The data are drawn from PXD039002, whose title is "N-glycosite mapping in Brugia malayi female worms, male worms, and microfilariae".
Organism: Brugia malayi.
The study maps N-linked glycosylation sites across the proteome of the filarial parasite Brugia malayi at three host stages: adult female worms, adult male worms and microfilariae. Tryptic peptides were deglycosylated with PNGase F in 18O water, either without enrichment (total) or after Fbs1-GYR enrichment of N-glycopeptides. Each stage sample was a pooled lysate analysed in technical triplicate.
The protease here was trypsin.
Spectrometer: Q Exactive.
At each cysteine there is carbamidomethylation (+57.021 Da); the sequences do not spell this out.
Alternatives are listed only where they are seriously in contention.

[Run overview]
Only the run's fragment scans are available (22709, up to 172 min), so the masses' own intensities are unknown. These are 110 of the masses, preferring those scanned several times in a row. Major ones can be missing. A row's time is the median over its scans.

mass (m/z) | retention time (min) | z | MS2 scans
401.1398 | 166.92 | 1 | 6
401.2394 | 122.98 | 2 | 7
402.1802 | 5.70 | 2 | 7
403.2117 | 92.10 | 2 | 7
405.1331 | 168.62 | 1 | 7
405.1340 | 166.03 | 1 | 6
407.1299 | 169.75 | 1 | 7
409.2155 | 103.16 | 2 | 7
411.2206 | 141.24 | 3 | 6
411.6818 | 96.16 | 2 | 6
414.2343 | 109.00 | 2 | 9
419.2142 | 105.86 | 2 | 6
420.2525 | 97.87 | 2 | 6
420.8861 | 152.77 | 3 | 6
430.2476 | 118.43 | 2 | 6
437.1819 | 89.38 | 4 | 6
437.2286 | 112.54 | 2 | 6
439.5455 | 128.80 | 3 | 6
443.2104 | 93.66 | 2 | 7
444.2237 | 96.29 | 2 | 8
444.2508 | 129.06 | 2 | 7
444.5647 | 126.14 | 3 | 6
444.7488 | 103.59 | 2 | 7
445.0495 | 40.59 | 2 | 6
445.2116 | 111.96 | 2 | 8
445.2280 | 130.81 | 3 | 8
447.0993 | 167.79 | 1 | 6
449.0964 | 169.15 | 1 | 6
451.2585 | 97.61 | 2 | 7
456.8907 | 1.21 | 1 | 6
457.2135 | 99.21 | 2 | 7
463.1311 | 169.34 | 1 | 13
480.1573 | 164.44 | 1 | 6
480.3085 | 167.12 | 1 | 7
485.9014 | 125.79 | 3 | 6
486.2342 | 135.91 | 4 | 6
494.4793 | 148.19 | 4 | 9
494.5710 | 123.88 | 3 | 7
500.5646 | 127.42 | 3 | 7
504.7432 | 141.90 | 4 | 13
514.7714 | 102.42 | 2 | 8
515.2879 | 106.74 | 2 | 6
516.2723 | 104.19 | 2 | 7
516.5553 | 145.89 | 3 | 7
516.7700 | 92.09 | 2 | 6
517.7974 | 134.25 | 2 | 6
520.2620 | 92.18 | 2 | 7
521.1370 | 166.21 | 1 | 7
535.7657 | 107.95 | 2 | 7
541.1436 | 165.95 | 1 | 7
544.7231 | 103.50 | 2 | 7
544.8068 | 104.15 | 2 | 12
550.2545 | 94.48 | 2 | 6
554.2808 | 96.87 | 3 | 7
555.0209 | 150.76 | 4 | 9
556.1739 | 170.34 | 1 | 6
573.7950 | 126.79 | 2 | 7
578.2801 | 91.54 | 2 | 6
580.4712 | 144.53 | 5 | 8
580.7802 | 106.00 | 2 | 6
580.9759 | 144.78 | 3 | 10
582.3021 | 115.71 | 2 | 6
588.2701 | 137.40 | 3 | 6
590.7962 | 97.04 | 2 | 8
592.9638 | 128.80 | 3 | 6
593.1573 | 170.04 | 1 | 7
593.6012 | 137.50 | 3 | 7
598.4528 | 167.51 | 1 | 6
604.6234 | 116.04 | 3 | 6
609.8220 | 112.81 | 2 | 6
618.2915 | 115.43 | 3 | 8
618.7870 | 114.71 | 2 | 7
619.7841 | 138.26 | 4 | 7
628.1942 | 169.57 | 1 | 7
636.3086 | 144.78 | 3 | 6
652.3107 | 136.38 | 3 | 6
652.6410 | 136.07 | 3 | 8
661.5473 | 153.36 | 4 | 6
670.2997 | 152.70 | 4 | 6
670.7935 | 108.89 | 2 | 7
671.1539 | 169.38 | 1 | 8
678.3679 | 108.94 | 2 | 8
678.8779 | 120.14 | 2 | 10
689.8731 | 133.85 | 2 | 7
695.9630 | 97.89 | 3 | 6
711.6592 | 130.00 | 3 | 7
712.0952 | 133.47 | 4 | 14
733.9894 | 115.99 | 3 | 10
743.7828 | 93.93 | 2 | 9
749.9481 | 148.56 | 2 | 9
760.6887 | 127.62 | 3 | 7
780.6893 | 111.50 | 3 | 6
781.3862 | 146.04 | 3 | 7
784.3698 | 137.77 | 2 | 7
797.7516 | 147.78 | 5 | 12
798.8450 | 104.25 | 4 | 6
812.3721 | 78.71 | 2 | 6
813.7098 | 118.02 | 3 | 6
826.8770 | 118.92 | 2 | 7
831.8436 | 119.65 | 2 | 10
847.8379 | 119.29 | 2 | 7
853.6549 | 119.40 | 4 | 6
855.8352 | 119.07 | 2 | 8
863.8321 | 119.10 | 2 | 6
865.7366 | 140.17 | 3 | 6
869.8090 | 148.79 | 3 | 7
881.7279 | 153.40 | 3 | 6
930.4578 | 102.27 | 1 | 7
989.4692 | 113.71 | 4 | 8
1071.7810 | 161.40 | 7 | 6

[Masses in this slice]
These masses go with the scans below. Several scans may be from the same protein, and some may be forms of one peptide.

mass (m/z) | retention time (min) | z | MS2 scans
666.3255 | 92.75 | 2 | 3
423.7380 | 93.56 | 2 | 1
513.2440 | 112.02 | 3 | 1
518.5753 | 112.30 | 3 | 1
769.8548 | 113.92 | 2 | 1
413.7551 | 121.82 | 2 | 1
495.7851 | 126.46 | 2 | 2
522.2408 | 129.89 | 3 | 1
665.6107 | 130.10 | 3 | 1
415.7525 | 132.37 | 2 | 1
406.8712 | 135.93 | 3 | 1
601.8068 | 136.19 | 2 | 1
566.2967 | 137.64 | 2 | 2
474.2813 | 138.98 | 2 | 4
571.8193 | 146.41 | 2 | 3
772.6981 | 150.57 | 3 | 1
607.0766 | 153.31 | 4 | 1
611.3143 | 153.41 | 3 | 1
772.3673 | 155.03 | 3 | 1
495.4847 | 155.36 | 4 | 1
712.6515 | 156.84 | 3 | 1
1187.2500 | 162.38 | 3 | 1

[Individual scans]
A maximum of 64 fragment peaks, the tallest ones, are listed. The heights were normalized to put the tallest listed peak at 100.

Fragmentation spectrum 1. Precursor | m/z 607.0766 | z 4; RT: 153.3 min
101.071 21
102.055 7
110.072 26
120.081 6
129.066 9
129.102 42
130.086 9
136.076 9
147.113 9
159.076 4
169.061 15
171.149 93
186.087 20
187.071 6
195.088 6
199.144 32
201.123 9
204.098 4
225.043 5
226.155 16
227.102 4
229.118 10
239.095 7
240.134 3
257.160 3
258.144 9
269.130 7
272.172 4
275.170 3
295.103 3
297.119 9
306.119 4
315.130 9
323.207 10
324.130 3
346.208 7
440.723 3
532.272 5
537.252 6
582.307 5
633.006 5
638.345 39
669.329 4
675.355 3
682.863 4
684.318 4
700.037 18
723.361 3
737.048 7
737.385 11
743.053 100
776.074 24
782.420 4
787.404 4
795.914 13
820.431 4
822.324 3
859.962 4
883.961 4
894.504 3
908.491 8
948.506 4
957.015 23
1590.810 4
Proposed peptide: VVEGQPPKPEDRPTIIHGEAQK
Estimated probability: 99%
Alternatives: none
Source protein: B20-1 protein, putative (A0A8L7SNK2)
Assignments: 147.113 -> y1; 275.170 -> y2; 346.208 -> y3; 532.272 -> y5; 669.329 -> y6; 782.420 -> y7; 682.863 -> y12(2+); 1590.810 -> y14; 795.914 -> y14(2+); 859.962 -> y15(2+); 908.491 -> y16(2+); 957.015 -> y17(2+); 638.345 -> y17(3+); 700.037 -> y19(3+); 743.053 -> y20(3+); 776.074 -> y21(3+); 582.307 -> y21(4+); 199.144 -> b2; 129.102 -> y1-H2O; 130.086 -> y1-NH3; 257.160 -> y2-H2O; 258.144 -> y2-NH3; 787.404 -> y14-NH3(2+); 948.506 -> y17-NH3(2+); 171.149 -> a2; 159.076 -> int. EG-CO; 169.061 -> int. EG-H2O; 186.087 -> int. GQ; 187.071 -> int. EG; 195.088 -> int. HG; 201.123 -> int. VE-CO; 226.155 -> int. PK; 227.102 -> int. PE; 229.118 -> int. VE; 297.119 -> int. EGQ-H2O; 306.119 -> int. HGE-H2O; 315.130 -> int. EGQ; 323.207 -> int. PPK; 324.130 -> int. HGE; 101.071 -> immonium Q; 102.055 -> immonium E; 110.072 -> immonium H

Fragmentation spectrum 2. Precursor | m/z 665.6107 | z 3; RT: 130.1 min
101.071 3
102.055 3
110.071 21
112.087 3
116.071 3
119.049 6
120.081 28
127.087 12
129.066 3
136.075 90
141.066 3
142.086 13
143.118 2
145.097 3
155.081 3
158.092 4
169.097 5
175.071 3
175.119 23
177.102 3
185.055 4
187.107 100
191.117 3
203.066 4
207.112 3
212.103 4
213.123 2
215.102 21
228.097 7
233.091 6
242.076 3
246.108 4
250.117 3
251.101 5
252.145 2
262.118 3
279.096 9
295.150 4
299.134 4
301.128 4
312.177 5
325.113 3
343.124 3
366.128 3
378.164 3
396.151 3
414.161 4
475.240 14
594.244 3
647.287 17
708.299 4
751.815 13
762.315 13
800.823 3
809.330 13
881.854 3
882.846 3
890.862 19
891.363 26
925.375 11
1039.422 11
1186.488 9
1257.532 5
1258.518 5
Proposed peptide: DVYDSGTAFNYDGDYHR
Estimated probability: 99%
Alternatives: none
Source protein: B20-1 protein, putative (A0A8L7SNK2)
Assignments: 175.119 -> y1; 312.177 -> y2; 475.240 -> y3; 647.287 -> y5; 762.315 -> y6; 925.375 -> y7; 1039.422 -> y8; 1186.488 -> y9; 1257.532 -> y10; 708.299 -> y12(2+); 751.815 -> y13(2+); 890.862 -> y15(2+); 594.244 -> y15(3+); 215.102 -> b2; 378.164 -> b3; 809.330 -> b8; 158.092 -> y1-NH3; 295.150 -> y2-NH3; 800.823 -> y14-NH3(2+); 881.854 -> y15-H2O(2+); 187.107 -> a2; 175.071 -> int. DS-CO; 185.055 -> int. DS-H2O; 203.066 -> int. DS; 228.097 -> int. SGT-H2O; 246.108 -> int. SGT; 251.101 -> int. YD-CO; 262.118 -> int. FN; 279.096 -> int. YD; 301.128 -> int. YH; 366.128 -> int. YDS; 110.071 -> immonium H; 112.087 -> immonium R-NH3; 120.081 -> immonium F; 136.075 -> immonium Y; 891.363 -> y15(2+) isotope

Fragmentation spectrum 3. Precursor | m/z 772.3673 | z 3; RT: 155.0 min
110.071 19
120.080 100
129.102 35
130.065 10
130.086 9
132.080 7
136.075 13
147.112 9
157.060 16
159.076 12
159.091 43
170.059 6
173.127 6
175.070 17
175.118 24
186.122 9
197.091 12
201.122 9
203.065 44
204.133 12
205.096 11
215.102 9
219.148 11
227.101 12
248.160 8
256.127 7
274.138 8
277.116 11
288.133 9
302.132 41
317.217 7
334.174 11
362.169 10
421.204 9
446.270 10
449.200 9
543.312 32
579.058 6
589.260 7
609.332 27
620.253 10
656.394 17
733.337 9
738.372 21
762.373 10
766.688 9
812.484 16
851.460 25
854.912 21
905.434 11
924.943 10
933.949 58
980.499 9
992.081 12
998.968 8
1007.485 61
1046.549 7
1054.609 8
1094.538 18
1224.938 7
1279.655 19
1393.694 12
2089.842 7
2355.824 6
Proposed peptide: SDVFGTWENGKNELEYSIAR
Estimated probability: 99%
Alternatives: none
Source protein: NADH dehydrogenase [ubiquinone] 1 alpha subcomplex subunit 10, mitochondrial (bma-nuo-4, A0A0H5SNW0)
Assignments: 175.118 -> y1; 446.270 -> y4; 609.332 -> y5; 738.372 -> y6; 851.460 -> y7; 980.499 -> y8; 1094.538 -> y9; 1279.655 -> y11; 1393.694 -> y12; 854.912 -> y14(2+); 905.434 -> y15(2+); 933.949 -> y16(2+); 1007.485 -> y17(2+); 203.065 -> b2; 302.132 -> b3; 449.200 -> b4; 924.943 -> y16-H2O(2+); 998.968 -> y17-NH3(2+); 589.260 -> b6-H2O; 175.070 -> a2; 274.138 -> a3; 421.204 -> a4; 766.688 -> precursor-NH3(3+); 159.076 -> int. GT; 173.127 -> int. SI-CO; 186.122 -> int. GK; 201.122 -> int. SI; 205.096 -> int. FG; 215.102 -> int. DV; 288.133 -> int. TW; 362.169 -> int. DVF; 120.080 -> immonium F; 136.075 -> immonium Y; 159.091 -> immonium W

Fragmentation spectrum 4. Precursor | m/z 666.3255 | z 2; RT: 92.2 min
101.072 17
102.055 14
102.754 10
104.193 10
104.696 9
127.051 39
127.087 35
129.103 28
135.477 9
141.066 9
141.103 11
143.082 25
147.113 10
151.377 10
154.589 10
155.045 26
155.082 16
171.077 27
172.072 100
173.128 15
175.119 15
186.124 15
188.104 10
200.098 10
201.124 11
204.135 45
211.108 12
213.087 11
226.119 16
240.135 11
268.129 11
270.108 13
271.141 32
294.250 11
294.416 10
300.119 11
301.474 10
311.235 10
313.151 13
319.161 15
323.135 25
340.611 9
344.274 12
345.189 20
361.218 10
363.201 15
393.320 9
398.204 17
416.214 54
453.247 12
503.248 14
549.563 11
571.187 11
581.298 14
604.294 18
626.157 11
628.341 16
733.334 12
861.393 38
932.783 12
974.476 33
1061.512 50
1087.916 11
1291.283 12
Proposed peptide: GNVSIQETSPDGK
Estimated probability: 99%
Alternatives: none
Source protein: Bm3908 (Bm3908, A0A0H5SA23)
Assignments: 147.113 -> y1; 204.135 -> y2; 319.161 -> y3; 416.214 -> y4; 503.248 -> y5; 604.294 -> y6; 733.334 -> y7; 861.393 -> y8; 974.476 -> y9; 1061.512 -> y10; 172.072 -> b2; 271.141 -> b3; 129.103 -> y1-H2O; 186.124 -> y2-H2O; 398.204 -> y4-H2O; 155.045 -> b2-NH3; 453.247 -> b5-H2O; 581.298 -> b6-H2O; 173.128 -> int. SI-CO; 201.124 -> int. SI; 213.087 -> int. PD; 270.108 -> int. PDG; 300.119 -> int. SPD; 101.072 -> immonium Q; 102.055 -> immonium E

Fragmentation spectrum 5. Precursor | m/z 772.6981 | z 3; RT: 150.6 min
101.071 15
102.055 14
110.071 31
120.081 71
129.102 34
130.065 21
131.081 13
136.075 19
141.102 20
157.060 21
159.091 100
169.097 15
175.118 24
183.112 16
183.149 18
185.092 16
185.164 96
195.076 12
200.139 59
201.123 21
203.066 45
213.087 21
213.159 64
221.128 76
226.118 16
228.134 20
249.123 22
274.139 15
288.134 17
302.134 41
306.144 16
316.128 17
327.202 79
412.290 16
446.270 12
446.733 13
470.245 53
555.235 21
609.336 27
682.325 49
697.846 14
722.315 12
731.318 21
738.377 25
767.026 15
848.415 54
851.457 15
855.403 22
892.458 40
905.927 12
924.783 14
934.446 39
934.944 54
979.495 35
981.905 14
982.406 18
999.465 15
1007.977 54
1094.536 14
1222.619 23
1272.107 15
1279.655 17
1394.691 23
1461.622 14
Compared with scan 3, the neutral mass is about 0.99 Da heavier. The peaks in common include scan 3's b3, y1, y4, y5, y6, y7, y9 and y11. Moved by the same mass, divided by the ion's charge: that scan's y12 to 1394.691, y14(2+) to 855.403, y15(2+) to 905.927, y16(2+) to 934.446, y17(2+) to 1007.977.
Proposed peptide: SDVFGTWEN(+0.98)GKNELEYSIAR
Estimated probability: 98%
Alternatives: none
Source protein: NADH dehydrogenase [ubiquinone] 1 alpha subcomplex subunit 10, mitochondrial (bma-nuo-4, A0A0H5SNW0)
Assignments: 175.118 -> y1; 446.270 -> y4; 609.336 -> y5; 738.377 -> y6; 851.457 -> y7; 1094.536 -> y9; 1222.619 -> y10; 1279.655 -> y11; 1394.691 -> y12; 697.846 -> y12(2+); 855.403 -> y14(2+); 905.927 -> y15(2+); 934.446 -> y16(2+); 1007.977 -> y17(2+); 203.066 -> b2; 302.134 -> b3; 999.465 -> y17-NH3(2+); 274.139 -> a3; 767.026 -> precursor-NH3(3+); 288.134 -> int. FGT-H2O; 306.144 -> int. FGT; 102.055 -> immonium E; 120.081 -> immonium F; 136.075 -> immonium Y; 159.091 -> immonium W; 934.944 -> y16(2+) isotope

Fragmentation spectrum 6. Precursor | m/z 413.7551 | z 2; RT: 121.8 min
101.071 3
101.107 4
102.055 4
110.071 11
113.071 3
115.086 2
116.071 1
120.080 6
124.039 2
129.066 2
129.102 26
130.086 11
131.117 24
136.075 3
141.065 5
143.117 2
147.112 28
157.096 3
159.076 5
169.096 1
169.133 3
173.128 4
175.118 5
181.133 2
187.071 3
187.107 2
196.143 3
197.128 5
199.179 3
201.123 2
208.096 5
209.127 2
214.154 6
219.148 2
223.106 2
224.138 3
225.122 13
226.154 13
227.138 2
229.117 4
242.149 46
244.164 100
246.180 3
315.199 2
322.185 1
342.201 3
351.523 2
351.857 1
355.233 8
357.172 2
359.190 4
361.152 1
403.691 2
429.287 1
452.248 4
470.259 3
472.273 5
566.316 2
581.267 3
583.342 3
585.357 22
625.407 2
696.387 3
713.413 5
Proposed peptide: LQIIDPK
Estimated probability: 99%
Alternatives: none
Source protein: B20-1 protein, putative (A0A8L7SNK2)
Assignments: 147.112 -> y1; 244.164 -> y2; 359.190 -> y3; 472.273 -> y4; 585.357 -> y5; 713.413 -> y6; 242.149 -> b2; 355.233 -> b3; 583.342 -> b5; 129.102 -> y1-H2O; 130.086 -> y1-NH3; 226.154 -> y2-H2O; 227.138 -> y2-NH3; 696.387 -> y6-NH3; 224.138 -> b2-H2O; 225.122 -> b2-NH3; 566.316 -> b5-NH3; 214.154 -> a2; 201.123 -> int. ID-CO; 229.117 -> int. ID; 342.201 -> int. IID; 470.259 -> int. QIID; 101.071 -> immonium Q; 101.107 -> immonium K

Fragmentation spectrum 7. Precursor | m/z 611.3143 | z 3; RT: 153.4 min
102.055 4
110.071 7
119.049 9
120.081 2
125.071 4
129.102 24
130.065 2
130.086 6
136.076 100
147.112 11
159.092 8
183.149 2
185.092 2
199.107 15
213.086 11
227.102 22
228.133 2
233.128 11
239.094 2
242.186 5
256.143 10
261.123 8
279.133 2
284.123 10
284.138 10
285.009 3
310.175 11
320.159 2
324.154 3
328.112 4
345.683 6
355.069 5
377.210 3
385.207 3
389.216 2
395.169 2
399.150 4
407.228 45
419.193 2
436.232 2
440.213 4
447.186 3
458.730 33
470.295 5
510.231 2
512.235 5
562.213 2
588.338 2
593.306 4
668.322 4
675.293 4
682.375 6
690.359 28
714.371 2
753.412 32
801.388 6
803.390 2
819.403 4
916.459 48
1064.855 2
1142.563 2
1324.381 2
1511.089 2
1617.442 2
Proposed peptide: LKLDPDAYPEPWPYK
Estimated probability: 99%
Alternatives: none
Source protein: NADH dehydrogenase [ubiquinone] 1 alpha subcomplex subunit 10, mitochondrial (bma-nuo-4, A0A0H5SNW0)
Assignments: 147.112 -> y1; 310.175 -> y2; 407.228 -> y3; 593.306 -> y4; 690.359 -> y5; 345.683 -> y5(2+); 819.403 -> y6; 916.459 -> y7; 458.730 -> y7(2+); 242.186 -> b2; 470.295 -> b4; 682.375 -> b6; 753.412 -> b7; 377.210 -> b7(2+); 1142.563 -> b10; 129.102 -> y1-H2O; 130.086 -> y1-NH3; 389.216 -> y3-H2O; 801.388 -> y6-H2O; 185.092 -> int. DP-CO; 199.107 -> int. PE-CO; 213.086 -> int. DP; 227.102 -> int. PE; 233.128 -> int. YP-CO; 256.143 -> int. PW-CO; 261.123 -> int. YP; 284.123 -> int. PDA; 284.138 -> int. PW; 324.154 -> int. PEP; 328.112 -> int. DPD; 399.150 -> int. DPDA; 447.186 -> int. PDAY; 510.231 -> int. PEPW; 102.055 -> immonium E; 136.076 -> immonium Y; 159.092 -> immonium W

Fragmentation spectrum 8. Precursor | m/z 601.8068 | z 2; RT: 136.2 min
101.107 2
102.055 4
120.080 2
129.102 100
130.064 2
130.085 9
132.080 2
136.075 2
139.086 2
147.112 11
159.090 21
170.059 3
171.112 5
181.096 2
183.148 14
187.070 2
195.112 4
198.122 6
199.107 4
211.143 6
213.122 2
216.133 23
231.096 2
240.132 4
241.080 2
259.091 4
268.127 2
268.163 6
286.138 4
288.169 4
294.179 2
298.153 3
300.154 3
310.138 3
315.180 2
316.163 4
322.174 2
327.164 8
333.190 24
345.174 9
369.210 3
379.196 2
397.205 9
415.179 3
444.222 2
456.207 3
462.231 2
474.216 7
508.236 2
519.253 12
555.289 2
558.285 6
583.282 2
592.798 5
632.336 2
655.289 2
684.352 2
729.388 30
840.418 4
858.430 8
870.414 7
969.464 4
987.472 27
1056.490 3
Proposed peptide: SKEEPIGEWK
Estimated probability: 99%
Alternatives: none
Source protein: Bm3908 (Bm3908, A0A0H5SA23)
Assignments: 147.112 -> y1; 333.190 -> y2; 462.231 -> y3; 519.253 -> y4; 632.336 -> y5; 729.388 -> y6; 858.430 -> y7; 987.472 -> y8; 558.285 -> y9(2+); 216.133 -> b2; 345.174 -> b3; 474.216 -> b4; 286.138 -> b5(2+); 684.352 -> b6; 870.414 -> b8; 1056.490 -> b9; 129.102 -> y1-H2O; 130.085 -> y1-NH3; 315.180 -> y2-H2O; 316.163 -> y2-NH3; 444.222 -> y3-H2O; 840.418 -> y7-H2O; 969.464 -> y8-H2O; 198.122 -> b2-H2O; 199.107 -> b2-NH3; 327.164 -> b3-H2O; 456.207 -> b4-H2O; 592.798 -> precursor-H2O(2+); 171.112 -> int. IG; 183.148 -> int. PI-CO; 187.070 -> int. GE; 211.143 -> int. PI; 231.096 -> int. EE-CO; 241.080 -> int. EE-H2O; 259.091 -> int. EE; 268.163 -> int. PIG; 300.154 -> int. IGE; 397.205 -> int. EPIG; 583.282 -> int. PIGEW; 101.107 -> immonium K; 102.055 -> immonium E; 159.090 -> immonium W

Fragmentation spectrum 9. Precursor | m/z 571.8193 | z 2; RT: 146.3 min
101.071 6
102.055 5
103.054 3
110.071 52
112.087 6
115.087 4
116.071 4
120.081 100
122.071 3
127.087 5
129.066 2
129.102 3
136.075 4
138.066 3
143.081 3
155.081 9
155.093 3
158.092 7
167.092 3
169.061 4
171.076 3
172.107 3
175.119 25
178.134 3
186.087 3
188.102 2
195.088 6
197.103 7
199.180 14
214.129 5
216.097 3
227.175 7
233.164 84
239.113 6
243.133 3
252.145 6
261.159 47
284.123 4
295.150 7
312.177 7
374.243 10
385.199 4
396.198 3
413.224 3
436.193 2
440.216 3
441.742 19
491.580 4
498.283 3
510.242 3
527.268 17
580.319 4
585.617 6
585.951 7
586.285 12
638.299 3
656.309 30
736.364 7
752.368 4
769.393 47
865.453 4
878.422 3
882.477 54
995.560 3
Proposed peptide: FIILENTHR
Estimated probability: 99%
Alternatives: none
Source protein: Bm3908 (Bm3908, A0A0H5SA23)
Assignments: 175.119 -> y1; 312.177 -> y2; 413.224 -> y3; 527.268 -> y4; 656.309 -> y5; 769.393 -> y6; 385.199 -> y6(2+); 882.477 -> y7; 441.742 -> y7(2+); 995.560 -> y8; 498.283 -> y8(2+); 261.159 -> b2; 374.243 -> b3; 158.092 -> y1-NH3; 295.150 -> y2-NH3; 396.198 -> y3-NH3; 510.242 -> y4-NH3; 638.299 -> y5-H2O; 752.368 -> y6-NH3; 865.453 -> y7-NH3; 233.164 -> a2; 188.102 -> int. NT-CO; 199.180 -> int. II-CO; 216.097 -> int. NT; 227.175 -> int. II; 239.113 -> int. TH; 243.133 -> int. LE; 102.055 -> immonium E; 110.071 -> immonium H; 112.087 -> immonium R-NH3; 120.081 -> immonium F

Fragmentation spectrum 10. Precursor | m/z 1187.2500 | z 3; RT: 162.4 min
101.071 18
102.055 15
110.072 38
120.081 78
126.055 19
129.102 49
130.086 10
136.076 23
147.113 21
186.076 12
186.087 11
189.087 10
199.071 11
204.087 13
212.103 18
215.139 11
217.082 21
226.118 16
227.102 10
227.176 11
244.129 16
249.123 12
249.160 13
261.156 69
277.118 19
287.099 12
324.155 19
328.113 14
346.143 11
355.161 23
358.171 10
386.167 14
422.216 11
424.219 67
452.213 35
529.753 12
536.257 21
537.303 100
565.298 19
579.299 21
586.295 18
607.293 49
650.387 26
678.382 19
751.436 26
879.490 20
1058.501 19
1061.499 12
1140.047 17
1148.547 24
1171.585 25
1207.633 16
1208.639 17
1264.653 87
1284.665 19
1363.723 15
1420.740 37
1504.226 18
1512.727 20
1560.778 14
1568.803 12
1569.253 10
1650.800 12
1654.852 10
Proposed peptide: GQGGVHAPPEQLIFESEESFGVGN(+0.98)NVQTILYNK
Estimated probability: 50%
Alternatives: GQGGVHAPPEQLIFESEESFGVGNN(+0.98)VQTILYNK (45%)
Source protein: Bm3908 (Bm3908, A0A0H5SA23)
Assignments for the first candidate: 147.113 -> y1; 261.156 -> y2; 424.219 -> y3; 537.303 -> y4; 650.387 -> y5; 751.436 -> y6; 879.490 -> y7; 1207.633 -> y10; 1264.653 -> y11; 1363.723 -> y12; 1420.740 -> y13; 1654.852 -> y15; 186.087 -> b2; 536.257 -> b6; 607.293 -> b7; 1058.501 -> b11; 529.753 -> b11(2+); 1171.585 -> b12; 586.295 -> b12(2+); 1284.665 -> b13; 1560.778 -> b15; 1148.547 -> b22(2+); 129.102 -> y1-H2O; 130.086 -> y1-NH3; 244.129 -> y2-NH3; 1504.226 -> y27-NH3(2+); 1650.800 -> y30-NH3(2+); 1061.499 -> b20-H2O(2+); 579.299 -> a7; 189.087 -> int. ES-CO; 199.071 -> int. ES-H2O; 215.139 -> int. TI; 217.082 -> int. ES; 227.102 -> int. PE; 227.176 -> int. LI; 249.123 -> int. FE-CO; 277.118 -> int. FE; 287.099 -> int. GN(+0.98)N; 324.155 -> int. PPE; 355.161 -> int. PEQ; 386.167 -> int. VGN(+0.98)N; 452.213 -> int. PPEQ; 565.298 -> int. PPEQL; 678.382 -> int. PPEQLI; 101.071 -> immonium Q; 102.055 -> immonium E; 110.072 -> immonium H; 120.081 -> immonium F; 136.076 -> immonium Y; 1208.639 -> y10 isotope

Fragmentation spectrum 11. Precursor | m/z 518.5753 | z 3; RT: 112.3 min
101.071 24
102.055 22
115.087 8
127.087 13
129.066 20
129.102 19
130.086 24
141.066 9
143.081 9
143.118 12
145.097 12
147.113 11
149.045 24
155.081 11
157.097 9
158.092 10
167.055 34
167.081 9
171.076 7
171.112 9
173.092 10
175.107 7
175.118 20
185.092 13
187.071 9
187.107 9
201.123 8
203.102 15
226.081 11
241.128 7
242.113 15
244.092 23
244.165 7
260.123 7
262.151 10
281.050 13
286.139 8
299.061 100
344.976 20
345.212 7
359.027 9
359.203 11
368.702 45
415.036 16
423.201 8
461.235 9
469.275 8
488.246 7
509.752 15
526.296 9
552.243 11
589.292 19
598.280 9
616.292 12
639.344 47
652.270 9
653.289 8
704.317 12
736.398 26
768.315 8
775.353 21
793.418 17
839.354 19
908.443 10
Proposed peptide: TTGINEVADTETM(+15.99)R
Estimated probability: 99%
Alternatives: none
Source protein: Bm3908 (Bm3908, A0A0H5SA23)
Assignments: 175.118 -> y1; 423.201 -> y3; 552.243 -> y4; 653.289 -> y5; 768.315 -> y6; 839.354 -> y7; 203.102 -> b2; 260.123 -> b3; 616.292 -> b6; 158.092 -> y1-NH3; 359.203 -> y3-CH4SO; 488.246 -> y4-CH4SO; 589.292 -> y5-CH4SO; 704.317 -> y6-CH4SO; 775.353 -> y7-CH4SO; 185.092 -> b2-H2O; 242.113 -> b3-H2O; 598.280 -> b6-H2O; 175.107 -> a2; 102.055 -> immonium E

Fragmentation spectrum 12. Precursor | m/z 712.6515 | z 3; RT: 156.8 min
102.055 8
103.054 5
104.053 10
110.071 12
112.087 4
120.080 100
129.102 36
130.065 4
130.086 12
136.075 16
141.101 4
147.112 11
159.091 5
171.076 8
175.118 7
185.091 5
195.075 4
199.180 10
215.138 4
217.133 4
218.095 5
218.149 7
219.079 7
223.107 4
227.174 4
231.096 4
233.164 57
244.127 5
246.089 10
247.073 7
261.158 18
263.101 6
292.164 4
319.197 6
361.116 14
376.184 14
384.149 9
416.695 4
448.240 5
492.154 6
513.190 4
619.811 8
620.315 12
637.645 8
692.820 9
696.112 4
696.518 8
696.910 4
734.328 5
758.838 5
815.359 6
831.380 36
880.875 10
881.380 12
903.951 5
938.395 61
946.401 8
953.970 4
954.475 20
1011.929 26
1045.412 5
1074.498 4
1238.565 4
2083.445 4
Proposed peptide: LFDMNMFYKDPGNDETAK
Estimated probability: 99%
Alternatives: none
Source protein: NADH dehydrogenase [ubiquinone] 1 alpha subcomplex subunit 10, mitochondrial (bma-nuo-4, A0A0H5SNW0)
Assignments: 147.112 -> y1; 218.149 -> y2; 319.197 -> y3; 448.240 -> y4; 734.328 -> y7; 831.380 -> y8; 946.401 -> y9; 1074.498 -> y10; 692.820 -> y12(2+); 815.359 -> y14(2+); 880.875 -> y15(2+); 938.395 -> y16(2+); 1011.929 -> y17(2+); 261.158 -> b2; 376.184 -> b3; 129.102 -> y1-H2O; 130.086 -> y1-NH3; 1045.412 -> b8-NH3; 233.164 -> a2; 218.095 -> int. MN-CO; 219.079 -> int. DM-CO; 231.096 -> int. ET; 244.127 -> int. KD; 246.089 -> int. MN; 247.073 -> int. DM; 263.101 -> int. FD; 292.164 -> int. YK; 361.116 -> int. DMN; 384.149 -> int. DPGN; 492.154 -> int. DMNM; 513.190 -> int. PGNDE; 102.055 -> immonium E; 104.053 -> immonium M; 120.080 -> immonium F; 136.075 -> immonium Y; 881.380 -> y15(2+) isotope

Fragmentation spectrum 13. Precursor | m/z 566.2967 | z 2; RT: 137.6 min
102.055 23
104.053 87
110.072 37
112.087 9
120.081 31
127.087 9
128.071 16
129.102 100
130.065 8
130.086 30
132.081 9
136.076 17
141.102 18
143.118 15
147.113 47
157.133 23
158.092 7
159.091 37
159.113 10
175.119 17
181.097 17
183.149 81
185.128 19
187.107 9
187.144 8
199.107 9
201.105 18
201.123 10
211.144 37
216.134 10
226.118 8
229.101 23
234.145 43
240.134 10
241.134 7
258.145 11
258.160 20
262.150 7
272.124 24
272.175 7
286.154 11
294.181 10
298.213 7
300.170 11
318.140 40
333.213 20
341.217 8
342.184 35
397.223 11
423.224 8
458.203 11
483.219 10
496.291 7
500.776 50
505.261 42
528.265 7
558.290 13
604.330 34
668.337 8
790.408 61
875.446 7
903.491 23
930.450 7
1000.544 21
Proposed peptide: MPIWVGDVSK
Estimated probability: 99%
Alternatives: none
Source protein: NADH dehydrogenase [ubiquinone] 1 alpha subcomplex subunit 9, mitochondrial (Bm1_11415, A0A5S6PTF6)
Assignments: 147.113 -> y1; 234.145 -> y2; 333.213 -> y3; 505.261 -> y5; 604.330 -> y6; 790.408 -> y7; 903.491 -> y8; 1000.544 -> y9; 500.776 -> y9(2+); 229.101 -> b2; 342.184 -> b3; 528.265 -> b4; 129.102 -> y1-H2O; 130.086 -> y1-NH3; 216.134 -> y2-H2O; 201.105 -> a2; 159.113 -> int. VS-CO; 183.149 -> int. PI-CO; 187.107 -> int. VS; 211.144 -> int. PI; 258.160 -> int. WV-CO; 272.124 -> int. VGD; 272.175 -> int. IW-CO; 286.154 -> int. WV; 300.170 -> int. IW; 397.223 -> int. PIW; 458.203 -> int. WVGD; 496.291 -> int. PIWV; 668.337 -> int. PIWVGD; 104.053 -> immonium M; 159.091 -> immonium W

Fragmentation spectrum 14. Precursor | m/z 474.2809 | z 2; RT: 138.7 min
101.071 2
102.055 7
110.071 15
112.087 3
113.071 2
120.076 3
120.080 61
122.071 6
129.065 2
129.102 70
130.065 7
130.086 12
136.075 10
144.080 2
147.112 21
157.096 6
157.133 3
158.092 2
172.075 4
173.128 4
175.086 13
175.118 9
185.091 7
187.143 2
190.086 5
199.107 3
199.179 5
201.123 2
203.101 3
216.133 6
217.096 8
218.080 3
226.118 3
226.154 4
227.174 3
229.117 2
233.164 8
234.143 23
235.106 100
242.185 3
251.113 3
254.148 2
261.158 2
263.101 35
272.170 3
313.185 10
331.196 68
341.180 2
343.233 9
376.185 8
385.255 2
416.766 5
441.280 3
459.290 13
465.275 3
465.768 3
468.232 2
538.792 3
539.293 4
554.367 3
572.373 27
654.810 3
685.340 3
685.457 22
Proposed peptide: DFILKPSK
Estimated probability: 99%
Alternatives: none
Source protein: Bm3908 (Bm3908, A0A0H5SA23)
Assignments: 147.112 -> y1; 234.143 -> y2; 331.196 -> y3; 459.290 -> y4; 572.373 -> y5; 685.457 -> y6; 343.233 -> y6(2+); 416.766 -> y7(2+); 263.101 -> b2; 376.185 -> b3; 129.102 -> y1-H2O; 130.086 -> y1-NH3; 216.133 -> y2-H2O; 313.185 -> y3-H2O; 441.280 -> y4-H2O; 554.367 -> y5-H2O; 235.106 -> a2; 465.275 -> precursor-H2O(2+); 465.768 -> precursor-NH3(2+); 157.096 -> int. PS-CO; 185.091 -> int. PS; 199.179 -> int. IL-CO; 226.154 -> int. KP; 227.174 -> int. IL; 233.164 -> int. FI-CO; 242.185 -> int. LK; 261.158 -> int. FI; 120.080 -> immonium F

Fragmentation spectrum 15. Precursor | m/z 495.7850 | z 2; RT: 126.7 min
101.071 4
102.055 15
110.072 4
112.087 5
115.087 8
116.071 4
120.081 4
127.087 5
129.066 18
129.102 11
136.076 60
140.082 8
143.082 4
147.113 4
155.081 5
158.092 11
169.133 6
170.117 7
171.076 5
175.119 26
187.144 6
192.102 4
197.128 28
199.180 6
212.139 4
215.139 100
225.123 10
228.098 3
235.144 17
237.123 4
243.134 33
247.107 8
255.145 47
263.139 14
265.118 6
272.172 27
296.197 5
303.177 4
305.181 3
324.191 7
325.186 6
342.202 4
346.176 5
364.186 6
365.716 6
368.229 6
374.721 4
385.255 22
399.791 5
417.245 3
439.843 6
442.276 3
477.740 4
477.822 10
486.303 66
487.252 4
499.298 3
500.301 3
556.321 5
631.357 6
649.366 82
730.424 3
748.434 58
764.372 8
Proposed peptide: EIVYTLPR
Estimated probability: 99%
Alternatives: none
Source protein: Bm3908 (Bm3908, A0A0H5SA23)
Assignments: 175.119 -> y1; 272.172 -> y2; 385.255 -> y3; 486.303 -> y4; 649.366 -> y5; 325.186 -> y5(2+); 748.434 -> y6; 374.721 -> y6(2+); 243.134 -> b2; 342.202 -> b3; 158.092 -> y1-NH3; 255.145 -> y2-NH3; 368.229 -> y3-NH3; 235.144 -> y4-NH3(2+); 631.357 -> y5-H2O; 730.424 -> y6-H2O; 365.716 -> y6-H2O(2+); 225.123 -> b2-H2O; 324.191 -> b3-H2O; 487.252 -> b4-H2O; 102.055 -> a1; 215.139 -> a2; 237.123 -> int. YT-CO; 247.107 -> int. YT-H2O; 263.139 -> int. VY; 265.118 -> int. YT; 346.176 -> int. VYT-H2O; 364.186 -> int. VYT; 112.087 -> immonium R-NH3; 136.076 -> immonium Y

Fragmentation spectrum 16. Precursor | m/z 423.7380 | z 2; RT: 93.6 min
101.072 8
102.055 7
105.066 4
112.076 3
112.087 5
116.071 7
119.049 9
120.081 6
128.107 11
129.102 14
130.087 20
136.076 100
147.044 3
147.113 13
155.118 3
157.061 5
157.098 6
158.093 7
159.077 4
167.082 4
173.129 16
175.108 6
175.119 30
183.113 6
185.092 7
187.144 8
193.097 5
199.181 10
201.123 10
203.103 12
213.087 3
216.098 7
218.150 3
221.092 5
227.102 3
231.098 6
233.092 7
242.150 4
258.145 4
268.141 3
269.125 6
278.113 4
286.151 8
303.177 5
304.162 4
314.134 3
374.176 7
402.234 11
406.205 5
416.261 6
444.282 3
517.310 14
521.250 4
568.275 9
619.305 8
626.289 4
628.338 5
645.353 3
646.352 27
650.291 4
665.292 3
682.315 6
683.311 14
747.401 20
Proposed peptide: VTETIQR
Estimated probability: 99%
Alternatives: none
Source protein: B20-1 protein, putative (A0A8L7SNK2)
Assignments: 175.119 -> y1; 303.177 -> y2; 416.261 -> y3; 517.310 -> y4; 646.352 -> y5; 747.401 -> y6; 201.123 -> b2; 158.093 -> y1-NH3; 286.151 -> y2-NH3; 628.338 -> y5-H2O; 183.113 -> b2-H2O; 173.129 -> a2; 101.072 -> immonium Q; 102.055 -> immonium E; 112.087 -> immonium R-NH3

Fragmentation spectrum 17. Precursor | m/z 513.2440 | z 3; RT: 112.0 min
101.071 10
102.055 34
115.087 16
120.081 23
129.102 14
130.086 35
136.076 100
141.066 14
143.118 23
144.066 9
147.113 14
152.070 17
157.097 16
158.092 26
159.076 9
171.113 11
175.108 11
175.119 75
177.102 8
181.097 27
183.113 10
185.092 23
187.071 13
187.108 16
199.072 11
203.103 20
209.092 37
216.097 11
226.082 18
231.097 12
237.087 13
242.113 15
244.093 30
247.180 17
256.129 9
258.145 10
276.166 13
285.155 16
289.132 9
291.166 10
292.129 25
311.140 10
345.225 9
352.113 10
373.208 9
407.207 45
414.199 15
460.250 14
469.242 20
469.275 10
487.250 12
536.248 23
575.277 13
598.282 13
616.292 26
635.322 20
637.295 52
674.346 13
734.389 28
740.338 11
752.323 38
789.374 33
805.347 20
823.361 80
Compared with scan 11, the neutral mass is about 15.99 Da lighter. The peaks in common include scan 11's b2, b6 and y1. Moved by the same mass: scan 11's y3 to 407.207, y4 to 536.248, y5 to 637.295, y6 to 752.323, y7 to 823.361.
Proposed peptide: TTGINEVADTETMR
Estimated probability: 99%
Alternatives: none
Source protein: Bm3908 (Bm3908, A0A0H5SA23)
Assignments: 175.119 -> y1; 407.207 -> y3; 536.248 -> y4; 637.295 -> y5; 752.323 -> y6; 823.361 -> y7; 203.103 -> b2; 373.208 -> b4; 487.250 -> b5; 616.292 -> b6; 158.092 -> y1-NH3; 289.132 -> y2-NH3; 805.347 -> y7-H2O; 185.092 -> b2-H2O; 242.113 -> b3-H2O; 469.242 -> b5-H2O; 598.282 -> b6-H2O; 175.108 -> a2; 285.155 -> int. GIN; 414.199 -> int. GINE; 102.055 -> immonium E

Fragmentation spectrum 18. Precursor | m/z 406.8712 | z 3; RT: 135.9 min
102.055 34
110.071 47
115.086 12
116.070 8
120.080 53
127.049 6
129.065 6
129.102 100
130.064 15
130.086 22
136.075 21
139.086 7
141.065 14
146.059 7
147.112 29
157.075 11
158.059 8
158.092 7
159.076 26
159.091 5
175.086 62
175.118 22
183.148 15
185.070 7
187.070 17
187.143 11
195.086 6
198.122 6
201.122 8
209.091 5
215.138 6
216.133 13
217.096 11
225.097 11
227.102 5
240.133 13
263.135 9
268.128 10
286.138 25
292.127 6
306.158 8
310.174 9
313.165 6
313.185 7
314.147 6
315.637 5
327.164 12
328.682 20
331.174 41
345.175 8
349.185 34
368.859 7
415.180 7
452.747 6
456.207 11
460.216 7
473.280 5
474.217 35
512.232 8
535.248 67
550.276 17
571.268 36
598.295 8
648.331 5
Compared with scan 8, the neutral mass is about 15.99 Da heavier. Recurring here: scan 8's b2, b3, b4, b5(2+) and y1. Moved by the same mass: that scan's y2 to 349.185, y4 to 535.248, y5 to 648.331.
Proposed peptide: SKEEPIGEW(+15.99)K
Estimated probability: 90%
Alternatives: none
Source protein: Bm3908 (Bm3908, A0A0H5SA23)
Assignments: 147.112 -> y1; 349.185 -> y2; 535.248 -> y4; 268.128 -> y4(2+); 648.331 -> y5; 216.133 -> b2; 345.175 -> b3; 474.217 -> b4; 571.268 -> b5; 286.138 -> b5(2+); 129.102 -> y1-H2O; 130.086 -> y1-NH3; 331.174 -> y2-H2O; 460.216 -> y3-H2O; 198.122 -> b2-H2O; 327.164 -> b3-H2O; 456.207 -> b4-H2O; 102.055 -> immonium E; 159.091 -> immonium W

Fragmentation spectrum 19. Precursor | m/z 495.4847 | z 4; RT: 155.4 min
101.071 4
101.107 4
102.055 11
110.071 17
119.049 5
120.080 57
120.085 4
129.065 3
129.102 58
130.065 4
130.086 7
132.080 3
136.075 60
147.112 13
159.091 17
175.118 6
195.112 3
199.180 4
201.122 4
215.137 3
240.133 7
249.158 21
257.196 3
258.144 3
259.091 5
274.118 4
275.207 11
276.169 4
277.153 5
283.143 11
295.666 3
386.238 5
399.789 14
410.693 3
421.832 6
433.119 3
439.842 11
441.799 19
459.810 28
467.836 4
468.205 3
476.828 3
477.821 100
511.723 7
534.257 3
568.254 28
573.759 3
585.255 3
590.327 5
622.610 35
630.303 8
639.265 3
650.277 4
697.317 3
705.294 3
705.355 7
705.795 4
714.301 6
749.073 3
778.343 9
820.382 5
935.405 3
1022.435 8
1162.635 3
Proposed peptide: none found

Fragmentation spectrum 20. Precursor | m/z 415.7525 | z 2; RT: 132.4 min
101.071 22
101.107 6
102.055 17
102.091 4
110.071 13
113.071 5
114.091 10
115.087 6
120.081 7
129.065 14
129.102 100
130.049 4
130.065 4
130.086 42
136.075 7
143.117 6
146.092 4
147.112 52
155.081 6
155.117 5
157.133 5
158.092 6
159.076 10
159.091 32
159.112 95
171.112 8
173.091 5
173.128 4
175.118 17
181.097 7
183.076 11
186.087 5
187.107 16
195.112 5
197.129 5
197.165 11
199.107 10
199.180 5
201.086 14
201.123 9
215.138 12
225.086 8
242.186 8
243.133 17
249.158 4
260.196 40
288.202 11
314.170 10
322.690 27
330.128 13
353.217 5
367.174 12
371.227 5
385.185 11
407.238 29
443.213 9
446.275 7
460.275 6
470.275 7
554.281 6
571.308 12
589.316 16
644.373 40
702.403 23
Proposed peptide: KLEAEIK
Estimated probability: 75%
Alternatives: another sequence or form (25%)
Assignments: 147.112 -> y1; 260.196 -> y2; 460.275 -> y4; 589.316 -> y5; 702.403 -> y6; 242.186 -> b2; 371.227 -> b3; 571.308 -> b5; 129.102 -> y1-H2O; 130.086 -> y1-NH3; 353.217 -> b3-H2O; 554.281 -> b5-NH3; 101.107 -> a1; 407.238 -> precursor-NH3(2+); 314.170 -> int. LEA; 330.128 -> int. EAE; 443.213 -> int. LEAE; 102.055 -> immonium E

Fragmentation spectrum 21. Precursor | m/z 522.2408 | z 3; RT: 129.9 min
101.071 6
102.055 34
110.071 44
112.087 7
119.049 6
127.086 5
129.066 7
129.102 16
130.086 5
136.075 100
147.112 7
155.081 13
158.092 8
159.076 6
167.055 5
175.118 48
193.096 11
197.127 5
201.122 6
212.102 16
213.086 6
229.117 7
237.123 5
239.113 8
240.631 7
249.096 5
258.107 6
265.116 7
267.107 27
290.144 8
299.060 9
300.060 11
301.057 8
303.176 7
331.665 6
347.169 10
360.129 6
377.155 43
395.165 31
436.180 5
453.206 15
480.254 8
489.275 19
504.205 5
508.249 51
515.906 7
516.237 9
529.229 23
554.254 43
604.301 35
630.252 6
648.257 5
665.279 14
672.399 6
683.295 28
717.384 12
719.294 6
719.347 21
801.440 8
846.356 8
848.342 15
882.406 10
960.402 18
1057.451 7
Proposed peptide: HEQIPGGYETYDR
Estimated probability: 99%
Alternatives: none
Source protein: B20-1 protein, putative (A0A8L7SNK2)
Assignments: 175.118 -> y1; 290.144 -> y2; 453.206 -> y3; 554.254 -> y4; 683.295 -> y5; 846.356 -> y6; 960.402 -> y8; 1057.451 -> y9; 529.229 -> y9(2+); 267.107 -> b2; 395.165 -> b3; 508.249 -> b4; 331.665 -> b6(2+); 719.347 -> b7; 882.406 -> b8; 158.092 -> y1-NH3; 436.180 -> y3-NH3; 665.279 -> y5-H2O; 249.096 -> b2-H2O; 377.155 -> b3-H2O; 239.113 -> a2; 480.254 -> a4; 516.237 -> precursor-H2O(3+); 127.086 -> int. PG-CO; 155.081 -> int. PG; 212.102 -> int. PGG; 237.123 -> int. TY-CO; 258.107 -> int. EQ; 265.116 -> int. TY; 504.205 -> int. PGGYE; 101.071 -> immonium Q; 102.055 -> immonium E; 110.071 -> immonium H; 112.087 -> immonium R-NH3; 136.075 -> immonium Y
Probable co-eluting peptide: KADDMSAELDSVQR (3+, m/z 522.25): 303.176 -> y2; 489.275 -> y4; 604.301 -> y5; 648.257 -> b6; 717.384 -> y6; 719.294 -> b7; 848.342 -> b8

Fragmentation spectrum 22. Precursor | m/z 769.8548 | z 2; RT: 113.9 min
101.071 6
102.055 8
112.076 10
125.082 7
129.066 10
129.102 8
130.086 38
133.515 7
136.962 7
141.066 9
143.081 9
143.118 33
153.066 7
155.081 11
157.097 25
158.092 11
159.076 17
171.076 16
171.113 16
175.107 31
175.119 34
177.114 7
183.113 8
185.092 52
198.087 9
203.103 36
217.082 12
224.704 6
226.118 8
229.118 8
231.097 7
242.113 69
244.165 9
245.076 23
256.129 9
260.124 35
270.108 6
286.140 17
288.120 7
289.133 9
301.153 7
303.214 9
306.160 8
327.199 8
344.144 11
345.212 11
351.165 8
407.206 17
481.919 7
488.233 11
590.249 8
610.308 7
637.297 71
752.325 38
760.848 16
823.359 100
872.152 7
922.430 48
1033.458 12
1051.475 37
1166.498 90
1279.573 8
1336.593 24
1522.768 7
Compared with scan 17, this peptide measures about 0.98 Da heavier. The peaks in common include that scan's b2, y1, y3, y5, y6 and y7. Moved by the same mass: scan 17's b5 to 488.233.
Proposed peptide: TTGIN(+0.98)EVADTETMR
Estimated probability: 99%
Alternatives: none
Source protein: Bm3908 (Bm3908, A0A0H5SA23)
Assignments: 175.119 -> y1; 306.160 -> y2; 407.206 -> y3; 637.297 -> y5; 752.325 -> y6; 823.359 -> y7; 922.430 -> y8; 1051.475 -> y9; 1166.498 -> y10; 1279.573 -> y11; 1336.593 -> y12; 203.103 -> b2; 260.124 -> b3; 488.233 -> b5; 158.092 -> y1-NH3; 289.133 -> y2-NH3; 1033.458 -> y9-H2O; 185.092 -> b2-H2O; 242.113 -> b3-H2O; 175.107 -> a2; 760.848 -> precursor-H2O(2+); 141.066 -> int. TG-H2O; 143.118 -> int. GI-CO; 159.076 -> int. TG; 171.113 -> int. GI; 217.082 -> int. DT; 229.118 -> int. IN(+0.98); 231.097 -> int. TE; 245.076 -> int. N(+0.98)E; 270.108 -> int. ADT-H2O; 286.140 -> int. GIN(+0.98); 288.120 -> int. ADT; 344.144 -> int. N(+0.98)EV; 102.055 -> immonium E

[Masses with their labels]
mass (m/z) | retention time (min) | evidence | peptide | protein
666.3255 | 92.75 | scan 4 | GNVSIQETSPDGK | Bm3908 (A0A0H5SA23)
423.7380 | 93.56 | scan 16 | VTETIQR | B20-1 protein, putative (A0A8L7SNK2)
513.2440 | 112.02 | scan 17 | TTGINEVADTETMR | Bm3908 (A0A0H5SA23)
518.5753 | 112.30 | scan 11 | TTGINEVADTETM(+15.99)R | Bm3908 (A0A0H5SA23)
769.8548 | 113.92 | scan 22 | TTGIN(+0.98)EVADTETMR | Bm3908 (A0A0H5SA23)
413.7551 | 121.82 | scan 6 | LQIIDPK | B20-1 protein, putative (A0A8L7SNK2)
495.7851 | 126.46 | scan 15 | EIVYTLPR | Bm3908 (A0A0H5SA23)
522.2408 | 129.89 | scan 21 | HEQIPGGYETYDR | B20-1 protein, putative (A0A8L7SNK2)
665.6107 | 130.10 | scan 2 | DVYDSGTAFNYDGDYHR | B20-1 protein, putative (A0A8L7SNK2)
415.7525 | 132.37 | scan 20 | KLEAEIK (uncertain) | -
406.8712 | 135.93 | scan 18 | SKEEPIGEW(+15.99)K | Bm3908 (A0A0H5SA23)
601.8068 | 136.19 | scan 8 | SKEEPIGEWK | Bm3908 (A0A0H5SA23)
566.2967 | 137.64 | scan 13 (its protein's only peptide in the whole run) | MPIWVGDVSK | NADH dehydrogenase [ubiquinone] 1 alpha subcomplex subunit 9, mitochondrial (A0A5S6PTF6) (rests on one peptide)
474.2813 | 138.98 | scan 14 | DFILKPSK | Bm3908 (A0A0H5SA23)
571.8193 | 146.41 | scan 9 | FIILENTHR | Bm3908 (A0A0H5SA23)
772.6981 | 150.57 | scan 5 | SDVFGTWEN(+0.98)GKNELEYSIAR | bma-nuo-4
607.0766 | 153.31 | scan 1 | VVEGQPPKPEDRPTIIHGEAQK | B20-1 protein, putative (A0A8L7SNK2)
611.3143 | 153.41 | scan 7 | LKLDPDAYPEPWPYK | bma-nuo-4
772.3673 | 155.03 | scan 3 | SDVFGTWENGKNELEYSIAR | bma-nuo-4
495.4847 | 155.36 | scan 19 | unknown | -
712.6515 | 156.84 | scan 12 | LFDMNMFYKDPGNDETAK | bma-nuo-4
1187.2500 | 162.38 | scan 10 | GQGGVHAPPEQLIFESEESFGVGN(+0.98)NVQTILYNK (site uncertain) | Bm3908 (A0A0H5SA23)

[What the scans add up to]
- Scans 1, 2, 6, 16 and 21: 5 peptides of B20-1 protein, putative (A0A8L7SNK2). These scans cover residues 138-159, 206-212, 579-585, 730-746 and 851-863 of its 901 residues.
- Scans 3, 5, 7 and 12: 3 peptides of NADH dehydrogenase [ubiquinone] 1 alpha subcomplex subunit 10, mitochondrial (bma-nuo-4, A0A0H5SNW0). These scans cover residues 41-55, 136-153 and 310-329 of its 440 residues.
- Scans 4, 8, 9, 10, 11, 14, 15, 17, 18 and 22: 7 peptides of Bm3908 (Bm3908, A0A0H5SA23). These scans cover residues 429-442, 460-491, 501-516 and 524-556 of its 573 residues.